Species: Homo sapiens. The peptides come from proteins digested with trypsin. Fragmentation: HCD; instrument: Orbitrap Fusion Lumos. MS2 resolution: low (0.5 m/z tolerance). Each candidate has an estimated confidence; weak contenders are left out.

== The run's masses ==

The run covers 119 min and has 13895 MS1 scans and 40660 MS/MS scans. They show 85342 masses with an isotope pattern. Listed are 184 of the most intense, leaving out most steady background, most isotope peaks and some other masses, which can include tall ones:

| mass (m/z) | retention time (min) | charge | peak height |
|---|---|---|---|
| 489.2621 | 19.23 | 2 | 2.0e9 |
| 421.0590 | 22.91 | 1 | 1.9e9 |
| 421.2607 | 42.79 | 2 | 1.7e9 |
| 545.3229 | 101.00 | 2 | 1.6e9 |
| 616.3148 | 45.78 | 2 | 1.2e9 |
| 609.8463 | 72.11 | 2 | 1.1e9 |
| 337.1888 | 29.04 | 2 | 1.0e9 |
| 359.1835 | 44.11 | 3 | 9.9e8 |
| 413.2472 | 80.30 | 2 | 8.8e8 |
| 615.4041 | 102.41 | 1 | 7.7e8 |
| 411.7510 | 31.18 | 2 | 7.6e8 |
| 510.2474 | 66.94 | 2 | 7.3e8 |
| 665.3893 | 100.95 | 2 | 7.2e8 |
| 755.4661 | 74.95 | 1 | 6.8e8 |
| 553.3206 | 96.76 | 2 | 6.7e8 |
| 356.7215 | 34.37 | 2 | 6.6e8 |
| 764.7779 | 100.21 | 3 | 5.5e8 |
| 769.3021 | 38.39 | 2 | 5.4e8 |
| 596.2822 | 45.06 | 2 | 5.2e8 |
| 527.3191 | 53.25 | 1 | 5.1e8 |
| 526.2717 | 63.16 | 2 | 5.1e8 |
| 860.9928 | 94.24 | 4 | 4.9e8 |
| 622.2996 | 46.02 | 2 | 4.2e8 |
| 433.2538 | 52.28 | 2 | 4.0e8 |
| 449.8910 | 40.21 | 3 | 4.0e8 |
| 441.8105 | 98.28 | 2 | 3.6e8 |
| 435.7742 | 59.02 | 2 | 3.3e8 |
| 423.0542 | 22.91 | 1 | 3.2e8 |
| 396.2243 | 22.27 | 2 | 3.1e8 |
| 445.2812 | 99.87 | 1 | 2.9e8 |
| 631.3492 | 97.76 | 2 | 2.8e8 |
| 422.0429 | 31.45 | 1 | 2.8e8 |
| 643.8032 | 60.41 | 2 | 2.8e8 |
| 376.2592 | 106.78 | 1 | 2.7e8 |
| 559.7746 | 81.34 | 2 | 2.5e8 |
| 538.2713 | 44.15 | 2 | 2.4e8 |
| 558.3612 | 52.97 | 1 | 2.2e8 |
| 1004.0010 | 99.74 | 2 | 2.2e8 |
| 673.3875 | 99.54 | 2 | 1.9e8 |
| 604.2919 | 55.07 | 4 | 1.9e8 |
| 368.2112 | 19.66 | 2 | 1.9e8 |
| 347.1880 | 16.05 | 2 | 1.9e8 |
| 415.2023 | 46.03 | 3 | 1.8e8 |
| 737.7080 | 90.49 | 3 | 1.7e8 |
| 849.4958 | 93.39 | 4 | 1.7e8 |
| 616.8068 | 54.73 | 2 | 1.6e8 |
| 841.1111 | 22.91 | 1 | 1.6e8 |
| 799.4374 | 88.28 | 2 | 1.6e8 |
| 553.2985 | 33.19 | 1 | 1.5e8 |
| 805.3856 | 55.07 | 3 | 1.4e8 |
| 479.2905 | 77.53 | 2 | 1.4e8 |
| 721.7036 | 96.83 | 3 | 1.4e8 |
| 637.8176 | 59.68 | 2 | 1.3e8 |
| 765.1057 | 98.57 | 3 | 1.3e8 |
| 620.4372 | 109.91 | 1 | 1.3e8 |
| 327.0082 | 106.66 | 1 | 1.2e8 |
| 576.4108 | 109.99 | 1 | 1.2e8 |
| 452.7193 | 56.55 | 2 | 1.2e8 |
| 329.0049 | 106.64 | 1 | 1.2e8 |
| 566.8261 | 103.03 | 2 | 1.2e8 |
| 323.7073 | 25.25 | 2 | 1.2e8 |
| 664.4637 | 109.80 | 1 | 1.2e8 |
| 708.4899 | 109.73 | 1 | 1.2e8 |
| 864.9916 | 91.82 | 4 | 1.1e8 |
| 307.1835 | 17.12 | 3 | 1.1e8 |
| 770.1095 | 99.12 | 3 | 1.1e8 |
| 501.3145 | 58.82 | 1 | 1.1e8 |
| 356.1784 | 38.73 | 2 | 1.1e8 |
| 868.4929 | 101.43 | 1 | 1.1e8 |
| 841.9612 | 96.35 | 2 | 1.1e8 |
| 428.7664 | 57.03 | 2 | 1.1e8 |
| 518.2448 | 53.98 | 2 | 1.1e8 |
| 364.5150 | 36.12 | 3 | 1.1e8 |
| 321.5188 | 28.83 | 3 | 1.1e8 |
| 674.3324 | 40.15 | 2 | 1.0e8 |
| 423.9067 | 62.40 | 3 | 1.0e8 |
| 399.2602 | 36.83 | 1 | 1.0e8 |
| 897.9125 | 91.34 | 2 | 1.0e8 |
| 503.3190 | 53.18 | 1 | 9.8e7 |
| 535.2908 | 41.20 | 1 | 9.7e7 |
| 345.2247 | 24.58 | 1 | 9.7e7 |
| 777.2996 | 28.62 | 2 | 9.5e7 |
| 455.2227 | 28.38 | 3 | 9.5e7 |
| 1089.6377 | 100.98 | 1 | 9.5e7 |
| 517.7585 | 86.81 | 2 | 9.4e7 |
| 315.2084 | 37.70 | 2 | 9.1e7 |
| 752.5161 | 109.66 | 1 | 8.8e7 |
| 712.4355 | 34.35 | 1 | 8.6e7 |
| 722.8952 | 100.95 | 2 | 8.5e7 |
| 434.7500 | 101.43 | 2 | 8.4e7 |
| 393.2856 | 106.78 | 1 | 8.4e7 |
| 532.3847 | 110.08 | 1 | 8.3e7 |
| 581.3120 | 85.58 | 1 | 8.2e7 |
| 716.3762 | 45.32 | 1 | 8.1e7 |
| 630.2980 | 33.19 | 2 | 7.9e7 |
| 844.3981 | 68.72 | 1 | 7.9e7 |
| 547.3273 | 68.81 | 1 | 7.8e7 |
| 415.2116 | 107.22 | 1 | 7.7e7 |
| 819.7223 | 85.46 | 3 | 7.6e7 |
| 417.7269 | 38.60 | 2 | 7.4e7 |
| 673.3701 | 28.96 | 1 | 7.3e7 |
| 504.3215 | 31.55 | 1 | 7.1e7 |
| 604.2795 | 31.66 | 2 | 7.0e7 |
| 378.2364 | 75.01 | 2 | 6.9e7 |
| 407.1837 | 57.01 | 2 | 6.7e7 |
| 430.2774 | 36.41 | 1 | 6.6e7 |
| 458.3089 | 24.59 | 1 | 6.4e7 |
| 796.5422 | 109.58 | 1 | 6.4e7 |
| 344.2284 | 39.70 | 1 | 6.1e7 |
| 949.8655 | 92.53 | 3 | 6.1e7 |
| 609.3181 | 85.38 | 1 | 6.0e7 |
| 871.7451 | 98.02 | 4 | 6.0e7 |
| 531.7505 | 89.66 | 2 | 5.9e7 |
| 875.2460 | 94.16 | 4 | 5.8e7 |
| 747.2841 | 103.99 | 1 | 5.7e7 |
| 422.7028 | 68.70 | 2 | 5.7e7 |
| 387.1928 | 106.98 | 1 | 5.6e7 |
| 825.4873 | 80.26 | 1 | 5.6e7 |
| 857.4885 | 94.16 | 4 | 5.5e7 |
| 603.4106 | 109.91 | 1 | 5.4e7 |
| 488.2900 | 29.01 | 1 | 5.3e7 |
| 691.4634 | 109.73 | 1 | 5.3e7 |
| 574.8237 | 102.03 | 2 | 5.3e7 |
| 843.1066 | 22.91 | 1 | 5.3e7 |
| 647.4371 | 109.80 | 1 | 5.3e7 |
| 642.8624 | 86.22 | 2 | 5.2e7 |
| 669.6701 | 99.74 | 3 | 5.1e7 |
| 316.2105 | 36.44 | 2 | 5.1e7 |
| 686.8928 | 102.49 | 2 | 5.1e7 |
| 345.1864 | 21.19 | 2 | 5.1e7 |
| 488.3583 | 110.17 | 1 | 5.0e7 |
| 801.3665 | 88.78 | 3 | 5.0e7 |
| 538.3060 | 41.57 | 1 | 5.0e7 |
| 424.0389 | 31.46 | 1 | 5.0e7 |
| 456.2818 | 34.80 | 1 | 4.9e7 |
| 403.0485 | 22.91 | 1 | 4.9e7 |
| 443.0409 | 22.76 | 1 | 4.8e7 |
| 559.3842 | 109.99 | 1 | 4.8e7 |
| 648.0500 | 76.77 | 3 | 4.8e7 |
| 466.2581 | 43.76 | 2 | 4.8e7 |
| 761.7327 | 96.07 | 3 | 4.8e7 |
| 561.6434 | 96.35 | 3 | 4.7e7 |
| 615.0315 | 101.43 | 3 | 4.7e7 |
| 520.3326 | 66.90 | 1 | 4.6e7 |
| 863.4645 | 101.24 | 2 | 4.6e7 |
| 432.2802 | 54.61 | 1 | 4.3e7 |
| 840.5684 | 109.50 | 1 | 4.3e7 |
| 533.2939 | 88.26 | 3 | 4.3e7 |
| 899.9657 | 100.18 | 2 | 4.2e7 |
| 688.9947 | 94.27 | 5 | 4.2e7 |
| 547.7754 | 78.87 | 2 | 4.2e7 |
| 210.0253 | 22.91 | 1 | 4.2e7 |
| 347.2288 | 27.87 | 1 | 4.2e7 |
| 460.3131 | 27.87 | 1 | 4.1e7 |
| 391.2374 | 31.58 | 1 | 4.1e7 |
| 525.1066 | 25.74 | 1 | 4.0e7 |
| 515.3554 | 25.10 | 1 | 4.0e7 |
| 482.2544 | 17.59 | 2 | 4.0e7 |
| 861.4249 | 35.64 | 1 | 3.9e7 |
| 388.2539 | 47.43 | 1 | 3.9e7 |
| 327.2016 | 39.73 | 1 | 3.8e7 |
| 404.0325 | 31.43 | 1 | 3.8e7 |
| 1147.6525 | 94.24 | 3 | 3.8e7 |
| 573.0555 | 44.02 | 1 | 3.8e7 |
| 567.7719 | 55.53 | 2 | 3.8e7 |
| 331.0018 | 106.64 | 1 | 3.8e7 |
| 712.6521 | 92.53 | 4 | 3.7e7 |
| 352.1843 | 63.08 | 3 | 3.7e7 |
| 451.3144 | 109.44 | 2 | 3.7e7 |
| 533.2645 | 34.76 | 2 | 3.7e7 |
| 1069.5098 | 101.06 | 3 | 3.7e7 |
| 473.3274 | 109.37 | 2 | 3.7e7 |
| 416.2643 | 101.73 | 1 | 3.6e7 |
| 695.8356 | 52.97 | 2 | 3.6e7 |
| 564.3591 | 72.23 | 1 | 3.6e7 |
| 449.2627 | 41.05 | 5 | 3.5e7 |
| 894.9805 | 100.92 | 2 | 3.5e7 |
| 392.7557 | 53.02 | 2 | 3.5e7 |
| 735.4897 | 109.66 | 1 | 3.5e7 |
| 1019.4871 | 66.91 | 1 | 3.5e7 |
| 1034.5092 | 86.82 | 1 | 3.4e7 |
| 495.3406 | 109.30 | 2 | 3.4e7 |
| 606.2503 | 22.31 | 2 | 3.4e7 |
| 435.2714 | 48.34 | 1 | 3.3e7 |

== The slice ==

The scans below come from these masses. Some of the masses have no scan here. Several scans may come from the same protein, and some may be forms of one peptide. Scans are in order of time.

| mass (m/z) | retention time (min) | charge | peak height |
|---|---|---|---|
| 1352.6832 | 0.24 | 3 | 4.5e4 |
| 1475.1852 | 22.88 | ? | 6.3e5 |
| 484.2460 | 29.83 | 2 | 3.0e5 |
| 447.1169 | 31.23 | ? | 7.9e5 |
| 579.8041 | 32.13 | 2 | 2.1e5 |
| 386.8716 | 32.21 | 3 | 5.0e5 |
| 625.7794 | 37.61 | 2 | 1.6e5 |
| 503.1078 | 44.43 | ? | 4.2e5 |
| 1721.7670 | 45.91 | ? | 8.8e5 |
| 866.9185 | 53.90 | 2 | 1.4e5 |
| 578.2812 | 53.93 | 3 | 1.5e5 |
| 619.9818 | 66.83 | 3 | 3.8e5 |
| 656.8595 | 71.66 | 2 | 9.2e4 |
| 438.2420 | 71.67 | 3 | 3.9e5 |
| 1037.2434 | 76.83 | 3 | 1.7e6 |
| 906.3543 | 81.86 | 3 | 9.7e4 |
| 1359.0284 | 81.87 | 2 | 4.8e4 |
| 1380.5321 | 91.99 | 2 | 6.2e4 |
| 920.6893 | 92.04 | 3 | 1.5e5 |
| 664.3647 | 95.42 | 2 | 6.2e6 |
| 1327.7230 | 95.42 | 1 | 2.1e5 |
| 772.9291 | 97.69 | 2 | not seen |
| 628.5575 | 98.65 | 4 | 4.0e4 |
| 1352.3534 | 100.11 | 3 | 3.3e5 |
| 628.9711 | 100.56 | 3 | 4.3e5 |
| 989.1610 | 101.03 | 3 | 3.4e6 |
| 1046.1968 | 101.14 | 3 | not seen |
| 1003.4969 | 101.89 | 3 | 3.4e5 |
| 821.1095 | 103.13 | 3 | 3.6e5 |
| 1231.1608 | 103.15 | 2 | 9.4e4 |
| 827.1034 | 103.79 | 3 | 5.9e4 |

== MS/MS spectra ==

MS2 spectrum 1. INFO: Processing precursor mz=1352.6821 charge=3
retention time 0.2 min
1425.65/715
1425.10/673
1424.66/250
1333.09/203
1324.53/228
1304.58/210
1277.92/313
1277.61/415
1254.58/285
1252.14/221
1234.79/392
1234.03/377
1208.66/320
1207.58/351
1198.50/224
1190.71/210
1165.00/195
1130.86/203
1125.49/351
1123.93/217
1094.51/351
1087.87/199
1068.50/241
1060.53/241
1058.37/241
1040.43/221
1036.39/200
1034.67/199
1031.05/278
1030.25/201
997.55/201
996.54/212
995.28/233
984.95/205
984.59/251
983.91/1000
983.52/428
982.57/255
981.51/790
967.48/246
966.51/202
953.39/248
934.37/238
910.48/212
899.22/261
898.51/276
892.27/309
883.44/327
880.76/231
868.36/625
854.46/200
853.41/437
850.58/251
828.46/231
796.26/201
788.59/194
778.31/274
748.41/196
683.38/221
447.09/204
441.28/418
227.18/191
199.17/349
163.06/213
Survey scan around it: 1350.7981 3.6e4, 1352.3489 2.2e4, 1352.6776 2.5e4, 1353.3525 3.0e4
Marked peaks:
447.09,y3
1125.49,y8
1254.58,y9
1424.66,y11
983.52,y16++
1198.50,y20++
1234.03,y21++
1333.09,y23++
1425.65,y25++
1087.87,y29+++
1130.86,y30+++
1277.61,y34+++
227.18,b2
796.26,b7
853.41,b8
966.51,b9
1207.58,b11
1304.58,b12
778.31,b7-H2O
1190.71,b11-NH3
199.17,a2
1094.51,b10 or b21++
854.46,b8 isotope
1208.66,b11 isotope
Best hit: IIPTLEEGLQLPSPTATSQ[Deamidated]LPLESDAVEC[Carbamidomethyl]LNYQHYK
Estimated confidence: 0.55
Source protein: Heterogeneous nuclear ribonucleoprotein K (HNRNPK, P61978), if the peptide is right

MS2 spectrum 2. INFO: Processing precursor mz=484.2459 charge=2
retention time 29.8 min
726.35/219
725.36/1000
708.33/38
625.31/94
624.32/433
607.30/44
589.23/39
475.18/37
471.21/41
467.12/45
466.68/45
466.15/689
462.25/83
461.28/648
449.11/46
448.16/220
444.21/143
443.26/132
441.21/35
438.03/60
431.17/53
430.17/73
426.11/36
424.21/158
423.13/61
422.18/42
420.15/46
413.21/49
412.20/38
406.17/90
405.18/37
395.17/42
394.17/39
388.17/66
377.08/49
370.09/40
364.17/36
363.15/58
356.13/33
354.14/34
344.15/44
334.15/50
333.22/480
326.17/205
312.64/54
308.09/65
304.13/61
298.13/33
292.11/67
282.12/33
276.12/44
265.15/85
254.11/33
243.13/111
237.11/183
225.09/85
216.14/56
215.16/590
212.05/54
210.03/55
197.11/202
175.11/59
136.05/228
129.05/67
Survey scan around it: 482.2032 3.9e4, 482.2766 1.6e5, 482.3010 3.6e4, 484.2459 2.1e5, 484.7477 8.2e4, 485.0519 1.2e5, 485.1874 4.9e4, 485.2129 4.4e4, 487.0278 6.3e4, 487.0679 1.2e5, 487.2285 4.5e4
Marked peaks:
175.11,y1
276.12,y2
333.22,y3
461.28,y4
624.32,y5
725.36,y6
243.13,b2
344.15,b3
443.26,y4-H2O
444.21,y4-NH3
708.33,y6-NH3
225.09,b2-H2O
326.17,b3-H2O
215.16,a2
136.05,imm. Y
462.25,y4 isotope
625.31,y5 isotope
726.35,y6 isotope
Best hit: EITYQGTR
Estimated confidence: 0.99
Source protein: LINE-1 type transposase domain-containing protein 1 (L1TD1, Q5T7N2)

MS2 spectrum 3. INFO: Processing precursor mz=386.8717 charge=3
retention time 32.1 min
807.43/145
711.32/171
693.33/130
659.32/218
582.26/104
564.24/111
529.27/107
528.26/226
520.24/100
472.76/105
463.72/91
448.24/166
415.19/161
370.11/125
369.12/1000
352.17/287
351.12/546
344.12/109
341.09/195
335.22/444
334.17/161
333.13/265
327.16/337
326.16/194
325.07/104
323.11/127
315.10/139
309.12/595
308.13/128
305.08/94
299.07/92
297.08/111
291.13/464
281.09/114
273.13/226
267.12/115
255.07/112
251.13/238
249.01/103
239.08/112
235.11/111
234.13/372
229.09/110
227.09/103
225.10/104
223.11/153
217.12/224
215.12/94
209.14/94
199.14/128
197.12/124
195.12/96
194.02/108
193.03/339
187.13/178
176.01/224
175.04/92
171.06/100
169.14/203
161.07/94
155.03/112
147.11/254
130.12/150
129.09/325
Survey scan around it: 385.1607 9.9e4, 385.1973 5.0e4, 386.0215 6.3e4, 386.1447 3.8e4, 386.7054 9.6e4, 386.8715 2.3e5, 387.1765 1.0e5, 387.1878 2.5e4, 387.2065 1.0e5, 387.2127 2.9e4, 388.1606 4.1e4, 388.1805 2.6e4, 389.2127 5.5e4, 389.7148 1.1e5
Marked peaks:
147.11,y1
234.13,y2
335.22,y3
448.24,y4
807.43,y7
472.76,y8++
215.12,b2
227.09,b4++
582.26,b5
711.32,b6
129.09,y1-H2O
217.12,y2-NH3
197.12,b2-H2O
564.24,b5-H2O
693.33,b6-H2O
187.13,a2
463.72,b8++ or y8-H2O++
Best hit: TLHTEELTSK
Estimated confidence: 0.99
Source protein: LINE-1 type transposase domain-containing protein 1 (L1TD1, Q5T7N2)

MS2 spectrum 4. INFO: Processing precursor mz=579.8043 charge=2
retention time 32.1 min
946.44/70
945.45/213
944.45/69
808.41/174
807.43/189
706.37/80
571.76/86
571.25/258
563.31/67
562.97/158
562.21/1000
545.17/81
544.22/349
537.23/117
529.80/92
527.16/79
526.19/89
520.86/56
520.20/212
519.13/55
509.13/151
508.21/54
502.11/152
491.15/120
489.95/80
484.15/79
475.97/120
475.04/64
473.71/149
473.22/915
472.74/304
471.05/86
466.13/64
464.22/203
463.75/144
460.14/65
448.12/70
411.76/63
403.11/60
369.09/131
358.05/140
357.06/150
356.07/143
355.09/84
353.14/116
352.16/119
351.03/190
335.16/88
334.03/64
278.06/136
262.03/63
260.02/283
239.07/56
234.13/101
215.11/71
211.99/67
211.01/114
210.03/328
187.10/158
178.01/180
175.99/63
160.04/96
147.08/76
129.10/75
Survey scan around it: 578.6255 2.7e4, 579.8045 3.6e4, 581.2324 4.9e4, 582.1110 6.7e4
Same neutral mass as scan 3, at another charge and at about the same time. Shared peaks include that scan's b2, y1, y2, y3, y4, y7 and y8++.
Marked peaks:
147.08,y1
234.13,y2
335.16,y3
448.12,y4
706.37,y6
807.43,y7
944.45,y8
473.22,y8++
215.11,b2
129.10,y1-H2O
334.03,b3-H2O
187.10,a2
Best hit: TLHTEELTSK
Estimated confidence: 0.99
Source protein: LINE-1 type transposase domain-containing protein 1 (L1TD1, Q5T7N2)

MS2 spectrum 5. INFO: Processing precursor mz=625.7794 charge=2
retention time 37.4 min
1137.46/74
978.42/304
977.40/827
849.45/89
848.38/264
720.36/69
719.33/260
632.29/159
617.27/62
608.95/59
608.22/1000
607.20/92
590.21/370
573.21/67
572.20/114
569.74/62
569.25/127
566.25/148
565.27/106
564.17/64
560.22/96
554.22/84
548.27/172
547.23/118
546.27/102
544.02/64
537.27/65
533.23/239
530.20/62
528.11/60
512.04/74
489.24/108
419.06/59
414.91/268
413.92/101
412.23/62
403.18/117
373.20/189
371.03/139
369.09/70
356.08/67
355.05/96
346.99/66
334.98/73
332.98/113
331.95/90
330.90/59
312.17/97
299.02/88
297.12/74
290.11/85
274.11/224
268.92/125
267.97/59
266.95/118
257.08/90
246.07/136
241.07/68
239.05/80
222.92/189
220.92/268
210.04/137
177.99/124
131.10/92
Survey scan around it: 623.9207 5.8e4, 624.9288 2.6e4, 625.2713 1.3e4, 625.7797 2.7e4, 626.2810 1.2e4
Marked peaks:
373.20,y3
533.23,y4
632.29,y5
719.33,y6
848.38,y7
977.40,y8
489.24,y8++
1137.46,y9
569.25,y9++
274.11,b2
403.18,b3
257.08,b2-NH3
246.07,a2
720.36,y6 isotope
849.45,y7 isotope
978.42,y8 isotope
Best hit: LC[Carbamidomethyl]EESVC[Carbamidomethyl]PTR
Estimated confidence: 0.99
Source protein: Collagen alpha-1(XXI) chain (COL21A1, Q96P44)

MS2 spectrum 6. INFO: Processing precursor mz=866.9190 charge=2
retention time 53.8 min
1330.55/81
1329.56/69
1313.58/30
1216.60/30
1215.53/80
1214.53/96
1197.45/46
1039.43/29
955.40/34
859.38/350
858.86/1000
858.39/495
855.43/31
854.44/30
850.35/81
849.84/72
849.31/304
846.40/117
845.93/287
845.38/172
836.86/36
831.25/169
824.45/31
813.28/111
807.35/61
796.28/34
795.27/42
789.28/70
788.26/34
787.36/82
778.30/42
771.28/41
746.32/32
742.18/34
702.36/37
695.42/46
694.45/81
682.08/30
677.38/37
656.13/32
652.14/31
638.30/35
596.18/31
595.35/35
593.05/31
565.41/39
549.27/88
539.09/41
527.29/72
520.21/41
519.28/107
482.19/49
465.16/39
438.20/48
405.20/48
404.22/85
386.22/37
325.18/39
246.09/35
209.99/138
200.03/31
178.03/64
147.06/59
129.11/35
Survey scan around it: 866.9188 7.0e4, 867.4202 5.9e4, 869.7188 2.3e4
Marked peaks:
147.06,y1
246.09,y2
404.22,y4
519.28,y5
778.30,y8
1039.43,y10
200.03,b1
482.19,b4
595.35,b5
694.45,b6
854.44,b7
955.40,b8
1214.53,b11
1329.56,b12
129.11,y1-H2O
386.22,y4-H2O
465.16,b4-NH3
677.38,b6-NH3
1197.45,b11-NH3
858.39,parent-H2O++
858.86,parent-NH3++
695.42,b6 isotope
1215.53,b11 isotope
Best hit: [Carbamyl]-RGPQLVC[Carbamidomethyl]TGSDDGTVK
Estimated confidence: 0.85
Source protein: U5 small nuclear ribonucleoprotein 40 kDa protein (SNRNP40, Q96DI7)

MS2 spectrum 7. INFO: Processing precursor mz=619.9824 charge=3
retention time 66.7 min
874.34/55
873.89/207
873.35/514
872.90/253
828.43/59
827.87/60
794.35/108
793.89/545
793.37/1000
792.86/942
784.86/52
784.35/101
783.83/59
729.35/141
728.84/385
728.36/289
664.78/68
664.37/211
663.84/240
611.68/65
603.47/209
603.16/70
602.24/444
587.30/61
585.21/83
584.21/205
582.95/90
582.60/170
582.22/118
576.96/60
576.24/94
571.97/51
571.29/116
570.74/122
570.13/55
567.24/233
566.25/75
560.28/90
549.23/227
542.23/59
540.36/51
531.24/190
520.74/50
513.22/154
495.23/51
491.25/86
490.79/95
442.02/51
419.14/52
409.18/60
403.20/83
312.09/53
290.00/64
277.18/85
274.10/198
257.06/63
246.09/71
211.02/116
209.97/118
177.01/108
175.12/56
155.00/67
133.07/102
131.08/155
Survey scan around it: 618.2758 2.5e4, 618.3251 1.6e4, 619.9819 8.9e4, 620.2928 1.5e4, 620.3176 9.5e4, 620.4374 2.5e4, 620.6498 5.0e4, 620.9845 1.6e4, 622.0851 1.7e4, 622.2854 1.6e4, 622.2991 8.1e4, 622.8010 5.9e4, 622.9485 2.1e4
Against scan 5, this peptide measures about 607.38 Da heavier. Shared peaks include that scan's b2 and b3. Shifted by that mass, divided by the ion's charge: that scan's y8++ to 793.37 (y14++ here), y9++ to 873.35 (y15++ here).
Marked peaks:
175.12,y1
513.22,y5
490.79,y9++
570.74,y10++
663.84,y12++
728.84,y13++
793.37,y14++
873.35,y15++
582.60,y15+++
274.10,b2
403.20,b3
495.23,y5-H2O
Best hit: LC[Carbamidomethyl]EESVC[Carbamidomethyl]PTRIPVAAR
Estimated confidence: 0.99
Source protein: Collagen alpha-1(XXI) chain (COL21A1, Q96P44)

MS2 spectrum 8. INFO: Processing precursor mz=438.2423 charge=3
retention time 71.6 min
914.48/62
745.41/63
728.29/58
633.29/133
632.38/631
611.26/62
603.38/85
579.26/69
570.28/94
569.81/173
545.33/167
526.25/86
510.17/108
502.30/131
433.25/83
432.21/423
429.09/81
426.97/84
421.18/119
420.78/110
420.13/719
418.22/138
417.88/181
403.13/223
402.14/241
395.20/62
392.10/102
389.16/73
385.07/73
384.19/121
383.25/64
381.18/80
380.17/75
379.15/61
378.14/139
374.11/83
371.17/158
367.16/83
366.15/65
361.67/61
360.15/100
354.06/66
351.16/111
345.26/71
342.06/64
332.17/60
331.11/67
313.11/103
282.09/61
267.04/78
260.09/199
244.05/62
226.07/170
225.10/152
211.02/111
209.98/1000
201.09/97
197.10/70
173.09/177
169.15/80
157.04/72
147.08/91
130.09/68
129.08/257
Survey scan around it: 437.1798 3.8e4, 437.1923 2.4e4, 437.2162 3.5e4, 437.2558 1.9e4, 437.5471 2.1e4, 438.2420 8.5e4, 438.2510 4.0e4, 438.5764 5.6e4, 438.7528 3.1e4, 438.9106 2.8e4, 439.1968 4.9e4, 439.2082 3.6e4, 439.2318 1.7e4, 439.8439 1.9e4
Marked peaks:
147.08,y1
260.09,y2
389.16,y3
502.30,y4
603.38,y5
402.14,y7++
157.04,b1
244.05,b2
381.18,b3
510.17,b4
611.26,b5
371.17,y3-H2O
914.48,y8-H2O
226.07,b2-H2O
129.08,a1 or y1-H2O
432.21,parent-H2O+++
Best hit: [Carbamyl]-LSHETVTIELK
Estimated confidence: 0.90
Source protein: Small nuclear ribonucleoprotein Sm D1 (SNRPD1, P62314)

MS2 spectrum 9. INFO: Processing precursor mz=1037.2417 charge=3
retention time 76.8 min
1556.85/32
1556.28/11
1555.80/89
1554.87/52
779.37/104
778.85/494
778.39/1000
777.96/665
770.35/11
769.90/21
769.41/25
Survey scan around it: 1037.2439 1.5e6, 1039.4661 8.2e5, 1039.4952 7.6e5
Marked peaks:
1554.87,y12
777.96,y12++
1555.80,b14
778.39,b14++
769.41,b14-H2O++
Best hit: LVQLEYGLPSLQTLC[Carbamidomethyl]RLVIQRSMVHR
Estimated confidence: 0.60
Source protein: Neuralized-like protein 2 (NEURL2, Q9BR09), if the peptide is right

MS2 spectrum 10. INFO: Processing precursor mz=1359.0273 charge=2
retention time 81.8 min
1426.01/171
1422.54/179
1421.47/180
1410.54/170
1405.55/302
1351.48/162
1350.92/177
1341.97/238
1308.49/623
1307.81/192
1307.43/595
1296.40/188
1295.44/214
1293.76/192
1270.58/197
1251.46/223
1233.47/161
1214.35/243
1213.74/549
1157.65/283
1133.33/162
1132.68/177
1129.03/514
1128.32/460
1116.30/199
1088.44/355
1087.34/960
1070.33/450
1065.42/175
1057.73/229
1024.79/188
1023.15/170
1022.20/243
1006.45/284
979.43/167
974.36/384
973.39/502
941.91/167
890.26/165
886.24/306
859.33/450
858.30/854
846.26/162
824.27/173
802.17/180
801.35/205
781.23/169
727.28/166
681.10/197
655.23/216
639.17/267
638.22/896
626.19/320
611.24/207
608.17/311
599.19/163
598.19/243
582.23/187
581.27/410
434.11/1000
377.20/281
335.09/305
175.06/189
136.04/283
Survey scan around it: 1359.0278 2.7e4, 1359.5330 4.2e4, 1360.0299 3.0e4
Marked peaks:
175.06,y1
377.20,y3
434.11,y4
581.27,y5
638.22,y6
801.35,y7
858.30,y8
973.39,y9
1087.34,y10
1307.43,y12
1421.47,y13
1128.32,y20++
1213.74,y23++
1295.44,y24++
626.19,b7
1133.33,b12
1410.54,b14
1070.33,y10-NH3
1233.47,y11-NH3
608.17,b7-H2O
1116.30,b12-NH3
598.19,a7
655.23,a8
136.04,imm. Y
582.23,y5 isotope
639.17,y6 isotope
859.33,y8 isotope
974.36,y9 isotope
1088.44,y10 isotope
1422.54,y13 isotope
Best hit: GAYGGGYGGYDDYNGYNDGYGFGSDR
Estimated confidence: 0.99
Source protein: Heterogeneous nuclear ribonucleoprotein H (HNRNPH1, P31943)

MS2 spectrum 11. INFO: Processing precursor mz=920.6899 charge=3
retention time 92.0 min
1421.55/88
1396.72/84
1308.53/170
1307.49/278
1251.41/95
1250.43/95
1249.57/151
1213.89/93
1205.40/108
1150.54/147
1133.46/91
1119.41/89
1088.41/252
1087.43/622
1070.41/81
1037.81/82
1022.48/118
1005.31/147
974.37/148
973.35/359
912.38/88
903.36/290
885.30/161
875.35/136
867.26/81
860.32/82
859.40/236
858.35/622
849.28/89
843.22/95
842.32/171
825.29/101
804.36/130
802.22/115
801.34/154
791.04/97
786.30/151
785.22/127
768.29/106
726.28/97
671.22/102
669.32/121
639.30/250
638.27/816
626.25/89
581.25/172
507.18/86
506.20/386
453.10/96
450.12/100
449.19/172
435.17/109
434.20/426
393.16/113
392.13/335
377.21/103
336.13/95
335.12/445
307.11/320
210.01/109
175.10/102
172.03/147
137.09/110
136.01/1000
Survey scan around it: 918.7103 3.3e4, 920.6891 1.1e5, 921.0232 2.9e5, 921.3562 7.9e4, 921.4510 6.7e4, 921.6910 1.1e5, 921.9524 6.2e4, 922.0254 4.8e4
Compared with scan 10, this peptide measures about 43.01 Da heavier. Recurring here: scan 10's y6, y7, y8, y9, y10, y12, y13 and y23++. Moved by the same mass: that scan's b7 to 669.32.
Marked peaks:
175.10,y1
377.21,y3
434.20,y4
581.25,y5
638.27,y6
801.34,y7
858.35,y8
973.35,y9
1087.43,y10
1307.49,y12
1421.55,y13
1213.89,y23++
172.03,b2
335.12,b3
392.13,b4
449.19,b5
506.20,b6
669.32,b7
726.28,b8
1070.41,y10-NH3
885.30,b17-H2O++
307.11,a3
136.01,imm. Y
393.16,b4 isotope
435.17,y4 isotope
507.18,b6 isotope
639.30,y6 isotope
859.40,y8 isotope
974.37,y9 isotope
1088.41,y10 isotope
1308.53,y12 isotope
Best hit: [Carbamyl]-GAYGGGYGGYDDYNGYNDGYGFGSDR
Estimated confidence: 0.90
Source protein: Heterogeneous nuclear ribonucleoprotein H (HNRNPH1, P31943)

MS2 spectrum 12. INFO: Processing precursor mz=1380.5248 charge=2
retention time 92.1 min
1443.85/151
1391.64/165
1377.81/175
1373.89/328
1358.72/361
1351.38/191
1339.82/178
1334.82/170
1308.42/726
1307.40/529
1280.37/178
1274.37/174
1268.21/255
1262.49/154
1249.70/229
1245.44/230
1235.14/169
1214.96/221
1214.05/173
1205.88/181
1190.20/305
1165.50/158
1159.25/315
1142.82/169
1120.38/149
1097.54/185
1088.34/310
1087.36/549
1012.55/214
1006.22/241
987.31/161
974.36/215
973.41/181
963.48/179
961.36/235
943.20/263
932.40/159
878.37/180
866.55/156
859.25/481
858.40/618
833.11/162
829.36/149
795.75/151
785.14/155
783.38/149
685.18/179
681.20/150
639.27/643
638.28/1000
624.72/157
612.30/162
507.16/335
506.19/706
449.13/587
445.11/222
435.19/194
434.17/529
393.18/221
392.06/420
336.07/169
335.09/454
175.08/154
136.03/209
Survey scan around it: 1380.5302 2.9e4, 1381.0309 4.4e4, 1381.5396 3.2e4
Same neutral mass as scan 11, at another charge and at about the same time. The peaks in common include that scan's b6, y1, y4, y6, y8, y9, y10 and y12.
Marked peaks:
175.08,y1
434.17,y4
638.28,y6
858.40,y8
973.41,y9
1087.36,y10
1307.40,y12
335.09,b3
392.06,b4
449.13,b5
506.19,b6
783.38,b9 or y7-H2O
136.03,imm. Y
435.19,y4 isotope
1088.34,y10 isotope
Best hit: [Carbamyl]-GAYGGGYGGYDDYNGYNDGYGFGSDR
Estimated confidence: 0.90
Source protein: Heterogeneous nuclear ribonucleoprotein H (HNRNPH1, P31943)

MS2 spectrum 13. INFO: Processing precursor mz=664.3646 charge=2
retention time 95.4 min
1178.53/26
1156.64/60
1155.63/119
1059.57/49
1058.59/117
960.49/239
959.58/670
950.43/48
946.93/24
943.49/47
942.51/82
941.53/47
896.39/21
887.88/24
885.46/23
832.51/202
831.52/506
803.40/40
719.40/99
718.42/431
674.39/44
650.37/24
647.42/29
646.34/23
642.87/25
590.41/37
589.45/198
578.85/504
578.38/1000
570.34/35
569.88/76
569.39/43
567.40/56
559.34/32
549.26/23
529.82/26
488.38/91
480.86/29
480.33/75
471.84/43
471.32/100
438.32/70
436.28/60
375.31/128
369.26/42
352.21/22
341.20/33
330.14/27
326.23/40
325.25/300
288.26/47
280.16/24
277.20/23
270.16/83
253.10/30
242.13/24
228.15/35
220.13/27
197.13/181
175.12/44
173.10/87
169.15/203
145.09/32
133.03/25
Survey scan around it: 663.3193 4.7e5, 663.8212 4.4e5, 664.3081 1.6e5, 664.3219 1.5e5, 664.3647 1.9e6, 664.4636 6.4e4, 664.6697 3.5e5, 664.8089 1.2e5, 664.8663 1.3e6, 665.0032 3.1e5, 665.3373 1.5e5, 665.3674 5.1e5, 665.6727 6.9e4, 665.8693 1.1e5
Marked peaks:
175.12,y1
288.26,y2
375.31,y3
488.38,y4
589.45,y5
718.42,y6
831.52,y7
959.58,y8
1058.59,y9
529.82,y9++
1155.63,y10
578.38,y10++
173.10,b1
270.16,b2
369.26,b3
941.53,y8-H2O
942.51,y8-NH3
145.09,a1
242.13,a2
341.20,a3
471.32,y4-NH3 or y8-H2O++
590.41,y5 isotope
719.40,y6 isotope
832.51,y7 isotope
943.49,y8-NH3 isotope
960.49,y8 isotope
1059.57,y9 isotope
1156.64,y10 isotope
Best hit: [Carbamyl]-EPVQLETLSIR
Estimated confidence: 0.90
Source protein: Small nuclear ribonucleoprotein Sm D1 (SNRPD1, P62314)

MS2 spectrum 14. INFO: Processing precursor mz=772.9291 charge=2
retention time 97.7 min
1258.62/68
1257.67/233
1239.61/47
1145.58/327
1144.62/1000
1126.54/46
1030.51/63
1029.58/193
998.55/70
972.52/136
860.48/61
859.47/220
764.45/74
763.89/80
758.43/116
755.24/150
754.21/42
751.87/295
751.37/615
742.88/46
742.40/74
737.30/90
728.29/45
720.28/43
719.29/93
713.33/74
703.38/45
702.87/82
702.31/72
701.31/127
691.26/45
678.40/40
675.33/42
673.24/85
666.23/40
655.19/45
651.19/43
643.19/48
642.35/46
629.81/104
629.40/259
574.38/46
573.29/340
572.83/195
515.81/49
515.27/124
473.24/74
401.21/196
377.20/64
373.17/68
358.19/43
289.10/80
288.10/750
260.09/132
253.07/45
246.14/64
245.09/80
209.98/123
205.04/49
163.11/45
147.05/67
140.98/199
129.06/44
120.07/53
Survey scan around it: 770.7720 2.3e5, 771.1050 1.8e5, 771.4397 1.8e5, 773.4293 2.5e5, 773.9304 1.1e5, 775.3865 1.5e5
Marked peaks:
288.10,y2
401.21,y3
629.40,y5
742.40,y6
998.55,y9
675.33,b5
1144.62,b10
572.83,b10++
1257.67,b11
1126.54,b10-H2O
1239.61,b11-H2O
629.81,y11++ or b11++
763.89,parent-H2O++
1145.58,b10 isotope
Best hit: [Carbamyl]-DQM[Oxidation]IKGAIEVLIR
Estimated confidence: 0.50
Source protein: RNA-binding protein 25 (RBM25, P49756), if the peptide is right

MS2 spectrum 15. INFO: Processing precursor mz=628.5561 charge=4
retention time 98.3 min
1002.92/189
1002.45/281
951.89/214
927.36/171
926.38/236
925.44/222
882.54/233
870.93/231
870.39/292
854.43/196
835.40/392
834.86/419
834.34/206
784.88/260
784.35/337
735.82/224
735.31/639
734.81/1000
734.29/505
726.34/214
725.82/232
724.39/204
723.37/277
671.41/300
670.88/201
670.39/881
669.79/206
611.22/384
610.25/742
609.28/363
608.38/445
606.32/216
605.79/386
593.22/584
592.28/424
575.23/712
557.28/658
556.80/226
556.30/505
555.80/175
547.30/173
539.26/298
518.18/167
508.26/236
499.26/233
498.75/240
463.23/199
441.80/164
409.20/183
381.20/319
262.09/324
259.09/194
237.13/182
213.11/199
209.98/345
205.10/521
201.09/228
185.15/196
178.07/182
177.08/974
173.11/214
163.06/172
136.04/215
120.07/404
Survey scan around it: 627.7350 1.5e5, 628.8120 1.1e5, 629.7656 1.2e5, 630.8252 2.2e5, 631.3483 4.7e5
Marked peaks:
381.20,y3
608.38,y5
723.37,y6
854.43,y7
925.44,y8
463.23,y8++
498.75,y9++
556.30,y10++
605.79,y11++
670.39,y12++
734.81,y13++
784.35,y14++
834.86,y15++
557.28,y15+++
870.39,y16++
951.89,y17++
1002.45,y18++
205.10,b2
262.09,b3
409.20,b4
508.26,b5
926.38,b9-H2O
177.08,a2
120.07,imm. F
136.04,imm. Y
927.36,b9-H2O isotope
Best hit: GFGFVTYATVEEVDAAMN[Deamidated]ARPHK
Estimated confidence: 0.80
Not ruled out: GFGFVTYATVEEVDAAMNAR[Deamidated]PHK [0.10]
The peaks do not settle the modification site.
Source protein: Heterogeneous nuclear ribonucleoprotein A1 (HNRNPA1, P09651) (or a close relative)

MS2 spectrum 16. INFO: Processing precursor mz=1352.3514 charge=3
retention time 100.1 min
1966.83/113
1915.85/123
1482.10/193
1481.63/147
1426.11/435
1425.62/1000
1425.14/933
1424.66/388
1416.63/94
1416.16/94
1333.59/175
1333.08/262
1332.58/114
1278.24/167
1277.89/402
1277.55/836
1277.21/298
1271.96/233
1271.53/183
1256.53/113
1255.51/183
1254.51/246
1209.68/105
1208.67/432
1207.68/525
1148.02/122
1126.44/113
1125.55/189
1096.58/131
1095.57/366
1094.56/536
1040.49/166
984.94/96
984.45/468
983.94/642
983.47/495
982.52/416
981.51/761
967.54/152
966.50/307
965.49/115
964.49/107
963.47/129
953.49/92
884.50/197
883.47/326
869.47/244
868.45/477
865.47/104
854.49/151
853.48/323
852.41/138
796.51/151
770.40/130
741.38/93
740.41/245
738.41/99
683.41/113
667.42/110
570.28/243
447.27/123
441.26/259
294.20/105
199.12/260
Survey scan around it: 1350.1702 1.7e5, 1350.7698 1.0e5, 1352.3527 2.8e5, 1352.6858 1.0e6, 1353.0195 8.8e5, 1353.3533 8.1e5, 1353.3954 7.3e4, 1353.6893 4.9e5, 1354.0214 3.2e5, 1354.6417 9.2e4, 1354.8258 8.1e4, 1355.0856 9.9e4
Marked peaks:
447.27,y3
738.41,y5
852.41,y6
965.49,y7
1125.55,y8
1254.51,y9
1424.66,y11
770.40,y12++
983.94,y16++
1040.49,y17++
1148.02,y19++
1333.08,y23++
1425.14,y25++
1481.63,y26++
1277.21,y34+++
667.42,b6
796.51,b7
853.48,b8
966.50,b9
1094.56,b10
1207.68,b11
199.12,a2
1416.16,y25-NH3++ or y25-H2O++
854.49,b8 isotope
967.54,b9 isotope
1095.57,b10 isotope
1126.44,y8 isotope
1208.67,b11 isotope
1255.51,y9 isotope
Best hit: IIPTLEEGLQLPSPTATSQLPLESDAVEC[Carbamidomethyl]LNYQHYK
Estimated confidence: 0.99
Source protein: Heterogeneous nuclear ribonucleoprotein K (HNRNPK, P61978)

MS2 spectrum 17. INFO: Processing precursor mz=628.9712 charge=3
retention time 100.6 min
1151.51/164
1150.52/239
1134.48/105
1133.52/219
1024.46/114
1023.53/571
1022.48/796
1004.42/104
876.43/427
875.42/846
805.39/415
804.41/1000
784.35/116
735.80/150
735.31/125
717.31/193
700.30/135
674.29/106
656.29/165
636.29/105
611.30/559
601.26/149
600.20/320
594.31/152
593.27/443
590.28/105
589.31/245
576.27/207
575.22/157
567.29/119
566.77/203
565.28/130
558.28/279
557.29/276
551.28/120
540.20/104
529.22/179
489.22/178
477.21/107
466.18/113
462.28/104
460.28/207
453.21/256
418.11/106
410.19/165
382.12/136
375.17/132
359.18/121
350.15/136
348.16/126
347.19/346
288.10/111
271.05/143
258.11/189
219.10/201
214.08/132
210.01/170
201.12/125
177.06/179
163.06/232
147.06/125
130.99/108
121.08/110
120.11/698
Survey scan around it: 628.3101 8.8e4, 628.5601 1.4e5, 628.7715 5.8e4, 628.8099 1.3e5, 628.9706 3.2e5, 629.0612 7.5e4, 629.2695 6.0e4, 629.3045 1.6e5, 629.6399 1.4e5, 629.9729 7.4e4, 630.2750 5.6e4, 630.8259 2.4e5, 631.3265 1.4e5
Marked peaks:
147.06,y1
347.19,y3
460.28,y4
589.31,y5
804.41,y7
875.42,y8
1022.48,y9
1150.52,y10
130.99,b1
418.11,b4
489.22,b5
636.29,b6
735.31,b7
258.11,y2-H2O
700.30,y6-NH3
1133.52,y10-NH3
214.08,b2-H2O
271.05,b3-H2O
717.31,y6 or b7-H2O
120.11,imm. F
590.28,y5 isotope
876.43,y8 isotope
1023.53,y9 isotope
1134.48,y10-NH3 isotope
1151.51,y10 isotope
Best hit: [Carbamyl]-STGEAFVQFASQEIAEK
Estimated confidence: 0.85
Source protein: Heterogeneous nuclear ribonucleoprotein H (HNRNPH1, P31943) (or a close relative)

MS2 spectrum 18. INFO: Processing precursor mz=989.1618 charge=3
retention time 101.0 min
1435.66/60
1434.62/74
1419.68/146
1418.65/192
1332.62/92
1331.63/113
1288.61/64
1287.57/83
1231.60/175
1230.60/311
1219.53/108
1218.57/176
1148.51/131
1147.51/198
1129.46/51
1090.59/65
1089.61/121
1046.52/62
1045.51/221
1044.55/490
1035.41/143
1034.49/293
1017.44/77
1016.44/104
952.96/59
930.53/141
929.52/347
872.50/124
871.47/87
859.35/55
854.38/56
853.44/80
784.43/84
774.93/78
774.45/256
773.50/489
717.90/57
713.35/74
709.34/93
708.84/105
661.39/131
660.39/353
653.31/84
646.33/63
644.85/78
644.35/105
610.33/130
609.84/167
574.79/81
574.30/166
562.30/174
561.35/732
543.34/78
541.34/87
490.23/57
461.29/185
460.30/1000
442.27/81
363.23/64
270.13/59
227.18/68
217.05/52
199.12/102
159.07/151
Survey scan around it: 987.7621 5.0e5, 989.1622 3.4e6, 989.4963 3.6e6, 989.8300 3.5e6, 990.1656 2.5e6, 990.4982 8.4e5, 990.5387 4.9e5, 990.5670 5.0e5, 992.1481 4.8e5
Marked peaks:
363.23,y3
460.30,y4
561.35,y5
660.39,y6
773.50,y7
872.50,y8
929.52,y9
1044.55,y10
1230.60,y11
1331.63,y12
1418.65,y13
227.18,b2
541.34,b5
713.35,b7
784.43,b8
871.47,b9
1034.49,b10
1147.51,b11
574.30,b11++
1218.57,b12
609.84,b12++
653.31,b13++
1434.62,b14
717.90,b14++
442.27,y4-H2O
543.34,y5-H2O
853.44,b9-H2O
1016.44,b10-H2O
1129.46,b11-H2O
1287.57,b13-H2O
708.84,b14-H2O++
859.35,b17-H2O++
199.12,a2
159.07,imm. W
461.29,y4 isotope
562.30,y5 isotope
661.39,y6 isotope
930.53,y9 isotope
1035.41,b10 isotope
1045.51,y10 isotope
1148.51,b11 isotope
1219.53,b12 isotope
1231.60,y11 isotope
1332.62,y12 isotope
1419.68,y13 isotope
1435.66,b14 isotope
Best hit: ILGQEGDASYLASEISTWDGVIVTPSEK
Estimated confidence: 0.99
Source protein: Interleukin enhancer-binding factor 2 (ILF2, Q12905)

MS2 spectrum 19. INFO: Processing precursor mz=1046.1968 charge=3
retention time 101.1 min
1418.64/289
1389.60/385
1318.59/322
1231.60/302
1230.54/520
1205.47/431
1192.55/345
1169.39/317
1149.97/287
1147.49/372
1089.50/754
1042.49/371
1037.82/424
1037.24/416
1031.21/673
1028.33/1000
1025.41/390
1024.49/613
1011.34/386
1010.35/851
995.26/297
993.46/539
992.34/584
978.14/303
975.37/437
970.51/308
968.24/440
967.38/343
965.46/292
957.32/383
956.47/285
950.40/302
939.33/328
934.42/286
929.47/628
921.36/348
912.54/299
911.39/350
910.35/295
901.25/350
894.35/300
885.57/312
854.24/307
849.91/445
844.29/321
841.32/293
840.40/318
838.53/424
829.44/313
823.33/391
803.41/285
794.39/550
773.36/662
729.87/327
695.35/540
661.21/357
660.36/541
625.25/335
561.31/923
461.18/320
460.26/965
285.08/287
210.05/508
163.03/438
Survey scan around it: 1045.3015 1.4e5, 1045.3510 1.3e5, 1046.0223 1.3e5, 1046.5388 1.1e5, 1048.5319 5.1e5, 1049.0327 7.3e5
Marked peaks: no ion series assigned
Best hit: no reliable match

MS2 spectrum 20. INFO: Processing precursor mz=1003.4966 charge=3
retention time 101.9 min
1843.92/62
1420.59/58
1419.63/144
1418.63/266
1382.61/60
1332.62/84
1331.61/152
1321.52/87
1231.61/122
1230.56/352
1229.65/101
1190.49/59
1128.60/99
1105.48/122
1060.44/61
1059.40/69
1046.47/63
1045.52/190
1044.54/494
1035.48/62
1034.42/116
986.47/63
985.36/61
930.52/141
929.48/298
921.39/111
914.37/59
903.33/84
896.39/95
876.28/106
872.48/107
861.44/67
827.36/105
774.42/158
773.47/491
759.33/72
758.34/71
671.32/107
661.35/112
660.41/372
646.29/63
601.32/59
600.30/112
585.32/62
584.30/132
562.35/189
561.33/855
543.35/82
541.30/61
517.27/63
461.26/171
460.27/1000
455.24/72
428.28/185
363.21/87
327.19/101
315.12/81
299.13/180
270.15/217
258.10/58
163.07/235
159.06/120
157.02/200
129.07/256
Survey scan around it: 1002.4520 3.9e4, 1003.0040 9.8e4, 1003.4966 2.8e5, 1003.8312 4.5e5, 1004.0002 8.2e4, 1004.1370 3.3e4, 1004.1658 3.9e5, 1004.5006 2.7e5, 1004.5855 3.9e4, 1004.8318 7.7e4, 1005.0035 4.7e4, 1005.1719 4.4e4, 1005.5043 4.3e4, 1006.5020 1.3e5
Against scan 18, the neutral mass is about 43.00 Da heavier. The peaks in common include that scan's y6, y7, y8, y9, y10, y11, y12 and y13. Moved by the same mass: that scan's b2 to 270.15, b5 to 584.30, b8 to 827.36, b9 to 914.37, b11 to 1190.49.
Marked peaks:
363.21,y3
460.27,y4
561.33,y5
660.41,y6
773.47,y7
872.48,y8
929.48,y9
1044.54,y10
1230.56,y11
1331.61,y12
1418.63,y13
157.02,b1
270.15,b2
327.19,b3
455.24,b4
584.30,b5
827.36,b8
914.37,b9
1190.49,b11
258.10,y2-H2O
543.35,y5-H2O
896.39,b9-H2O
1059.40,b10-H2O
299.13,a3
129.07,a1 or y1-H2O
159.06,imm. W
461.26,y4 isotope
562.35,y5 isotope
585.32,b5 isotope
661.35,y6 isotope
774.42,y7 isotope
930.52,y9 isotope
1045.52,y10 isotope
1231.61,y11 isotope
1332.62,y12 isotope
1419.63,y13 isotope
Best hit: [Carbamyl]-ILGQEGDASYLASEISTWDGVIVTPSEK
Estimated confidence: 0.85
Source protein: Interleukin enhancer-binding factor 2 (ILF2, Q12905)

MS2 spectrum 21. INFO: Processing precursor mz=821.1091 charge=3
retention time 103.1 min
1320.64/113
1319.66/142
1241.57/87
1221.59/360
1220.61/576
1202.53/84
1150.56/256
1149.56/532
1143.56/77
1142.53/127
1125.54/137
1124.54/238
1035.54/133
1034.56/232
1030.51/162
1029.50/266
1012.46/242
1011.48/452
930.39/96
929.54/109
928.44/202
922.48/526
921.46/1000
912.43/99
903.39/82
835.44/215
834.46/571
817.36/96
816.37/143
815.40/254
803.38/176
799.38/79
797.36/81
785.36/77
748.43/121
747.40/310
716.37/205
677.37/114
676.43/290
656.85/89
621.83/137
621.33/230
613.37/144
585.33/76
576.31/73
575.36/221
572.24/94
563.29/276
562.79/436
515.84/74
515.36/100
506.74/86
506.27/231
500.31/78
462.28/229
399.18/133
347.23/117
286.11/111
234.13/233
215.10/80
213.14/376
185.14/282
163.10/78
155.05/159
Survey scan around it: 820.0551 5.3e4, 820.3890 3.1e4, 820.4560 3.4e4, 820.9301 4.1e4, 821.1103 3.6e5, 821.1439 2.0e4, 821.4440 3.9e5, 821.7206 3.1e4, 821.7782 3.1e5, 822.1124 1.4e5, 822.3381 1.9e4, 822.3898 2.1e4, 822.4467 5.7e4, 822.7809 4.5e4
Marked peaks:
234.13,y2
347.23,y3
462.28,y4
575.36,y5
676.43,y6
747.40,y7
834.46,y8
921.46,y9
1034.56,y10
1149.56,y11
1220.61,y12
1319.66,y13
213.14,b2
716.37,b7
815.40,b8
928.44,b9
1029.50,b10
515.36,b10++
1142.53,b11
1241.57,b12
621.33,b12++
656.85,b13++
903.39,y9-H2O
797.36,b8-H2O
1011.48,b10-H2O
1124.54,b11-H2O
185.14,a2
576.31,y5 isotope
677.37,y6 isotope
748.43,y7 isotope
816.37,b8 isotope
835.44,y8 isotope
922.48,y9 isotope
929.54,b9 isotope
1012.46,b10-H2O isotope
1030.51,b10 isotope
1035.54,y10 isotope
1125.54,b11-H2O isotope
1143.56,b11 isotope
1150.56,y11 isotope
1221.59,y12 isotope
1320.64,y13 isotope
Best hit: VLMDEGAVLTLVADLSSATLDISK
Estimated confidence: 0.99
Source protein: LINE-1 type transposase domain-containing protein 1 (L1TD1, Q5T7N2)

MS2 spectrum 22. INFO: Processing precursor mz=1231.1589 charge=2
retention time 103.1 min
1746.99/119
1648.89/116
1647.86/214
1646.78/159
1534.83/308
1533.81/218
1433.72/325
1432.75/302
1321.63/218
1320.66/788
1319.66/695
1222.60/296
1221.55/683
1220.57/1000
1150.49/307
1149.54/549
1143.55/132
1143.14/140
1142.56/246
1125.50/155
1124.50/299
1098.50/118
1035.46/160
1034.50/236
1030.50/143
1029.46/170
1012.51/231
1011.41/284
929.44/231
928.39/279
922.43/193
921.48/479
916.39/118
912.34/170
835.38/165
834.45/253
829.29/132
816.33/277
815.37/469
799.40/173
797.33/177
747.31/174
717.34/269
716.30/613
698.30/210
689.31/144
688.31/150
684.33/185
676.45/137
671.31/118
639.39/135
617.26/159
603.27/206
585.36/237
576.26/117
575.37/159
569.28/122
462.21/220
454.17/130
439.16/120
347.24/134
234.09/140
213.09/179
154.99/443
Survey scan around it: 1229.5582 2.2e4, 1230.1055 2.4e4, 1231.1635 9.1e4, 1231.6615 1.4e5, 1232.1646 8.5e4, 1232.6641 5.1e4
Same neutral mass as scan 21, at another charge and at about the same time. Recurring here: scan 21's y6, y7, y8, y9, y10, y11, y12 and y13.
Marked peaks:
234.09,y2
347.24,y3
462.21,y4
575.37,y5
676.45,y6
747.31,y7
834.45,y8
921.48,y9
1034.50,y10
1149.54,y11
1220.57,y12
1319.66,y13
1432.75,y14
1533.81,y15
1646.78,y16
213.09,b2
716.30,b7
815.37,b8
928.39,b9
1029.46,b10
1142.56,b11
698.30,b7-H2O
797.33,b8-H2O
1011.41,b10-H2O
1124.50,b11-H2O
617.26,a6
688.31,a7
717.34,b7 isotope
816.33,b8 isotope
835.38,y8 isotope
922.43,y9 isotope
1012.51,b10-H2O isotope
1035.46,y10 isotope
1125.50,b11-H2O isotope
1150.49,y11 isotope
1221.55,y12 isotope
1433.72,y14 isotope
Best hit: VLMDEGAVLTLVADLSSATLDISK
Estimated confidence: 0.99
Source protein: LINE-1 type transposase domain-containing protein 1 (L1TD1, Q5T7N2)

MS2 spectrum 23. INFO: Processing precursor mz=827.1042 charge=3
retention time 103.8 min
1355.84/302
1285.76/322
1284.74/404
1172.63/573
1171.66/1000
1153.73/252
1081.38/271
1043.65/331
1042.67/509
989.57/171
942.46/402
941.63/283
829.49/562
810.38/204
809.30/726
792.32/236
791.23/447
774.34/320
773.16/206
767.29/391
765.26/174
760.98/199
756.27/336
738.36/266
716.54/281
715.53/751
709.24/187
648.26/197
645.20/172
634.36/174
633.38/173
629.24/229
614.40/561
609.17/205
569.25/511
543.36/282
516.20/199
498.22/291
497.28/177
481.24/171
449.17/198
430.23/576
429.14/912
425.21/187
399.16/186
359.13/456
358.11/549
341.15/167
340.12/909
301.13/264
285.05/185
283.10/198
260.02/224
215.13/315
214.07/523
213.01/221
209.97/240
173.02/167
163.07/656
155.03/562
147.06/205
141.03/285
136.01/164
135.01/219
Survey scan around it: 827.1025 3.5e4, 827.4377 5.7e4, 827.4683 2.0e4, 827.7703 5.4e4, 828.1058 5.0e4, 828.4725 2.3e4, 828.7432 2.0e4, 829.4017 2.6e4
Marked peaks:
147.06,y1
260.02,y2
430.23,y4
543.36,y5
614.40,y6
715.53,y7
941.63,y9
1042.67,y10
1171.66,y11
1284.74,y12
1355.84,y13
214.07,b2
301.13,b3
358.11,b4
429.14,b5
516.20,b6
1153.73,y11-H2O
283.10,b3-H2O
340.12,b4-H2O
498.22,b6-H2O
569.25,b7-H2O
760.98,b16-H2O++
634.36,y12-NH3++ or y12-H2O++
136.01,imm. Y
716.54,y7 isotope
1043.65,y10 isotope
1172.63,y11 isotope
1285.76,y12 isotope
Best hit: [Carbamyl]-AVSGASAGDYSDAIETLLTAIAVIK
Estimated confidence: 0.90
Source protein: Cleavage and polyadenylation specificity factor subunit 7 (CPSF7, Q8N684)

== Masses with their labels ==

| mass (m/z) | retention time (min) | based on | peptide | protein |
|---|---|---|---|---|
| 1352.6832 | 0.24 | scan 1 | IIPTLEEGLQLPSPTATSQ[Deamidated]LPLESDAVEC[Carbamidomethyl]LNYQHYK (uncertain) | HNRNPK, if the peptide is right |
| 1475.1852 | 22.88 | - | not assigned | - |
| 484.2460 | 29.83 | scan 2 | EITYQGTR | L1TD1 |
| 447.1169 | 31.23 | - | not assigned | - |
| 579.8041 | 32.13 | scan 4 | TLHTEELTSK | L1TD1 |
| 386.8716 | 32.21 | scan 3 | TLHTEELTSK | L1TD1 |
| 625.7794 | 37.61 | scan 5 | LC[Carbamidomethyl]EESVC[Carbamidomethyl]PTR | COL21A1 |
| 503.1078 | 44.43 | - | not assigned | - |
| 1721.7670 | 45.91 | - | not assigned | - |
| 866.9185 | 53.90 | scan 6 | [Carbamyl]-RGPQLVC[Carbamidomethyl]TGSDDGTVK | SNRNP40 |
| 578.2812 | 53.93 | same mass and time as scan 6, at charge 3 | [Carbamyl]-RGPQLVC[Carbamidomethyl]TGSDDGTVK | SNRNP40 |
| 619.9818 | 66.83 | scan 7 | LC[Carbamidomethyl]EESVC[Carbamidomethyl]PTRIPVAAR | COL21A1 |
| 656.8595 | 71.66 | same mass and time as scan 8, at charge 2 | [Carbamyl]-LSHETVTIELK | SNRPD1 |
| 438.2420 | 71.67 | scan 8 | [Carbamyl]-LSHETVTIELK | SNRPD1 |
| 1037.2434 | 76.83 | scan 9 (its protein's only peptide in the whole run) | LVQLEYGLPSLQTLC[Carbamidomethyl]RLVIQRSMVHR (uncertain) | NEURL2, if the peptide is right (rests on one peptide) |
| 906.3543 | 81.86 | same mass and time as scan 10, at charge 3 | GAYGGGYGGYDDYNGYNDGYGFGSDR | HNRNPH1 |
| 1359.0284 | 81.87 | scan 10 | GAYGGGYGGYDDYNGYNDGYGFGSDR | HNRNPH1 |
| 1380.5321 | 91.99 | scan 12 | [Carbamyl]-GAYGGGYGGYDDYNGYNDGYGFGSDR | HNRNPH1 |
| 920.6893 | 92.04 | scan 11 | [Carbamyl]-GAYGGGYGGYDDYNGYNDGYGFGSDR | HNRNPH1 |
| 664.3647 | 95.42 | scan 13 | [Carbamyl]-EPVQLETLSIR | SNRPD1 |
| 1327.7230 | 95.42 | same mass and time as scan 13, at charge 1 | [Carbamyl]-EPVQLETLSIR | SNRPD1 |
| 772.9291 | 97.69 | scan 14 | [Carbamyl]-DQM[Oxidation]IKGAIEVLIR (uncertain) | RBM25, if the peptide is right |
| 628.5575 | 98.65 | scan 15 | GFGFVTYATVEEVDAAMN[Deamidated]ARPHK (site uncertain) | HNRNPA1 (or a close relative) |
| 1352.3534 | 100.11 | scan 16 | IIPTLEEGLQLPSPTATSQLPLESDAVEC[Carbamidomethyl]LNYQHYK | HNRNPK |
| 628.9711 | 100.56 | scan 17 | [Carbamyl]-STGEAFVQFASQEIAEK | HNRNPH1 (or a close relative) |
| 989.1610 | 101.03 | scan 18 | ILGQEGDASYLASEISTWDGVIVTPSEK | ILF2 |
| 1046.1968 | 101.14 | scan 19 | not assigned | - |
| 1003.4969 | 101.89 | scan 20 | [Carbamyl]-ILGQEGDASYLASEISTWDGVIVTPSEK | ILF2 |
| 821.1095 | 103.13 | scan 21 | VLMDEGAVLTLVADLSSATLDISK | L1TD1 |
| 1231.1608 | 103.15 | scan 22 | VLMDEGAVLTLVADLSSATLDISK | L1TD1 |
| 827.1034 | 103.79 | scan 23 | [Carbamyl]-AVSGASAGDYSDAIETLLTAIAVIK | CPSF7 |

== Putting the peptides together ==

- Scans 2, 3, 4, 21 and 22: 3 peptides of LINE-1 type transposase domain-containing protein 1 (L1TD1, Q5T7N2). These scans cover residues 235-258, 596-605 and 782-789 of its 865 residues.
- Scans 5 and 7: 2 peptides of Collagen alpha-1(XXI) chain (COL21A1, Q96P44). These scans cover residues 211-226 of its 957 residues.
- Scans 8 and 13: 2 peptides of Small nuclear ribonucleoprotein Sm D1 (SNRPD1, P62314). These scans cover residues 10-20 and 51-61 of its 119 residues.
- Scans 10, 11, 12 and 17: 2 peptides of Heterogeneous nuclear ribonucleoprotein H (HNRNPH1, P31943). These scans cover residues 151-167 and 234-259 of its 449 residues. 1 of the peptides could also come from a close relative.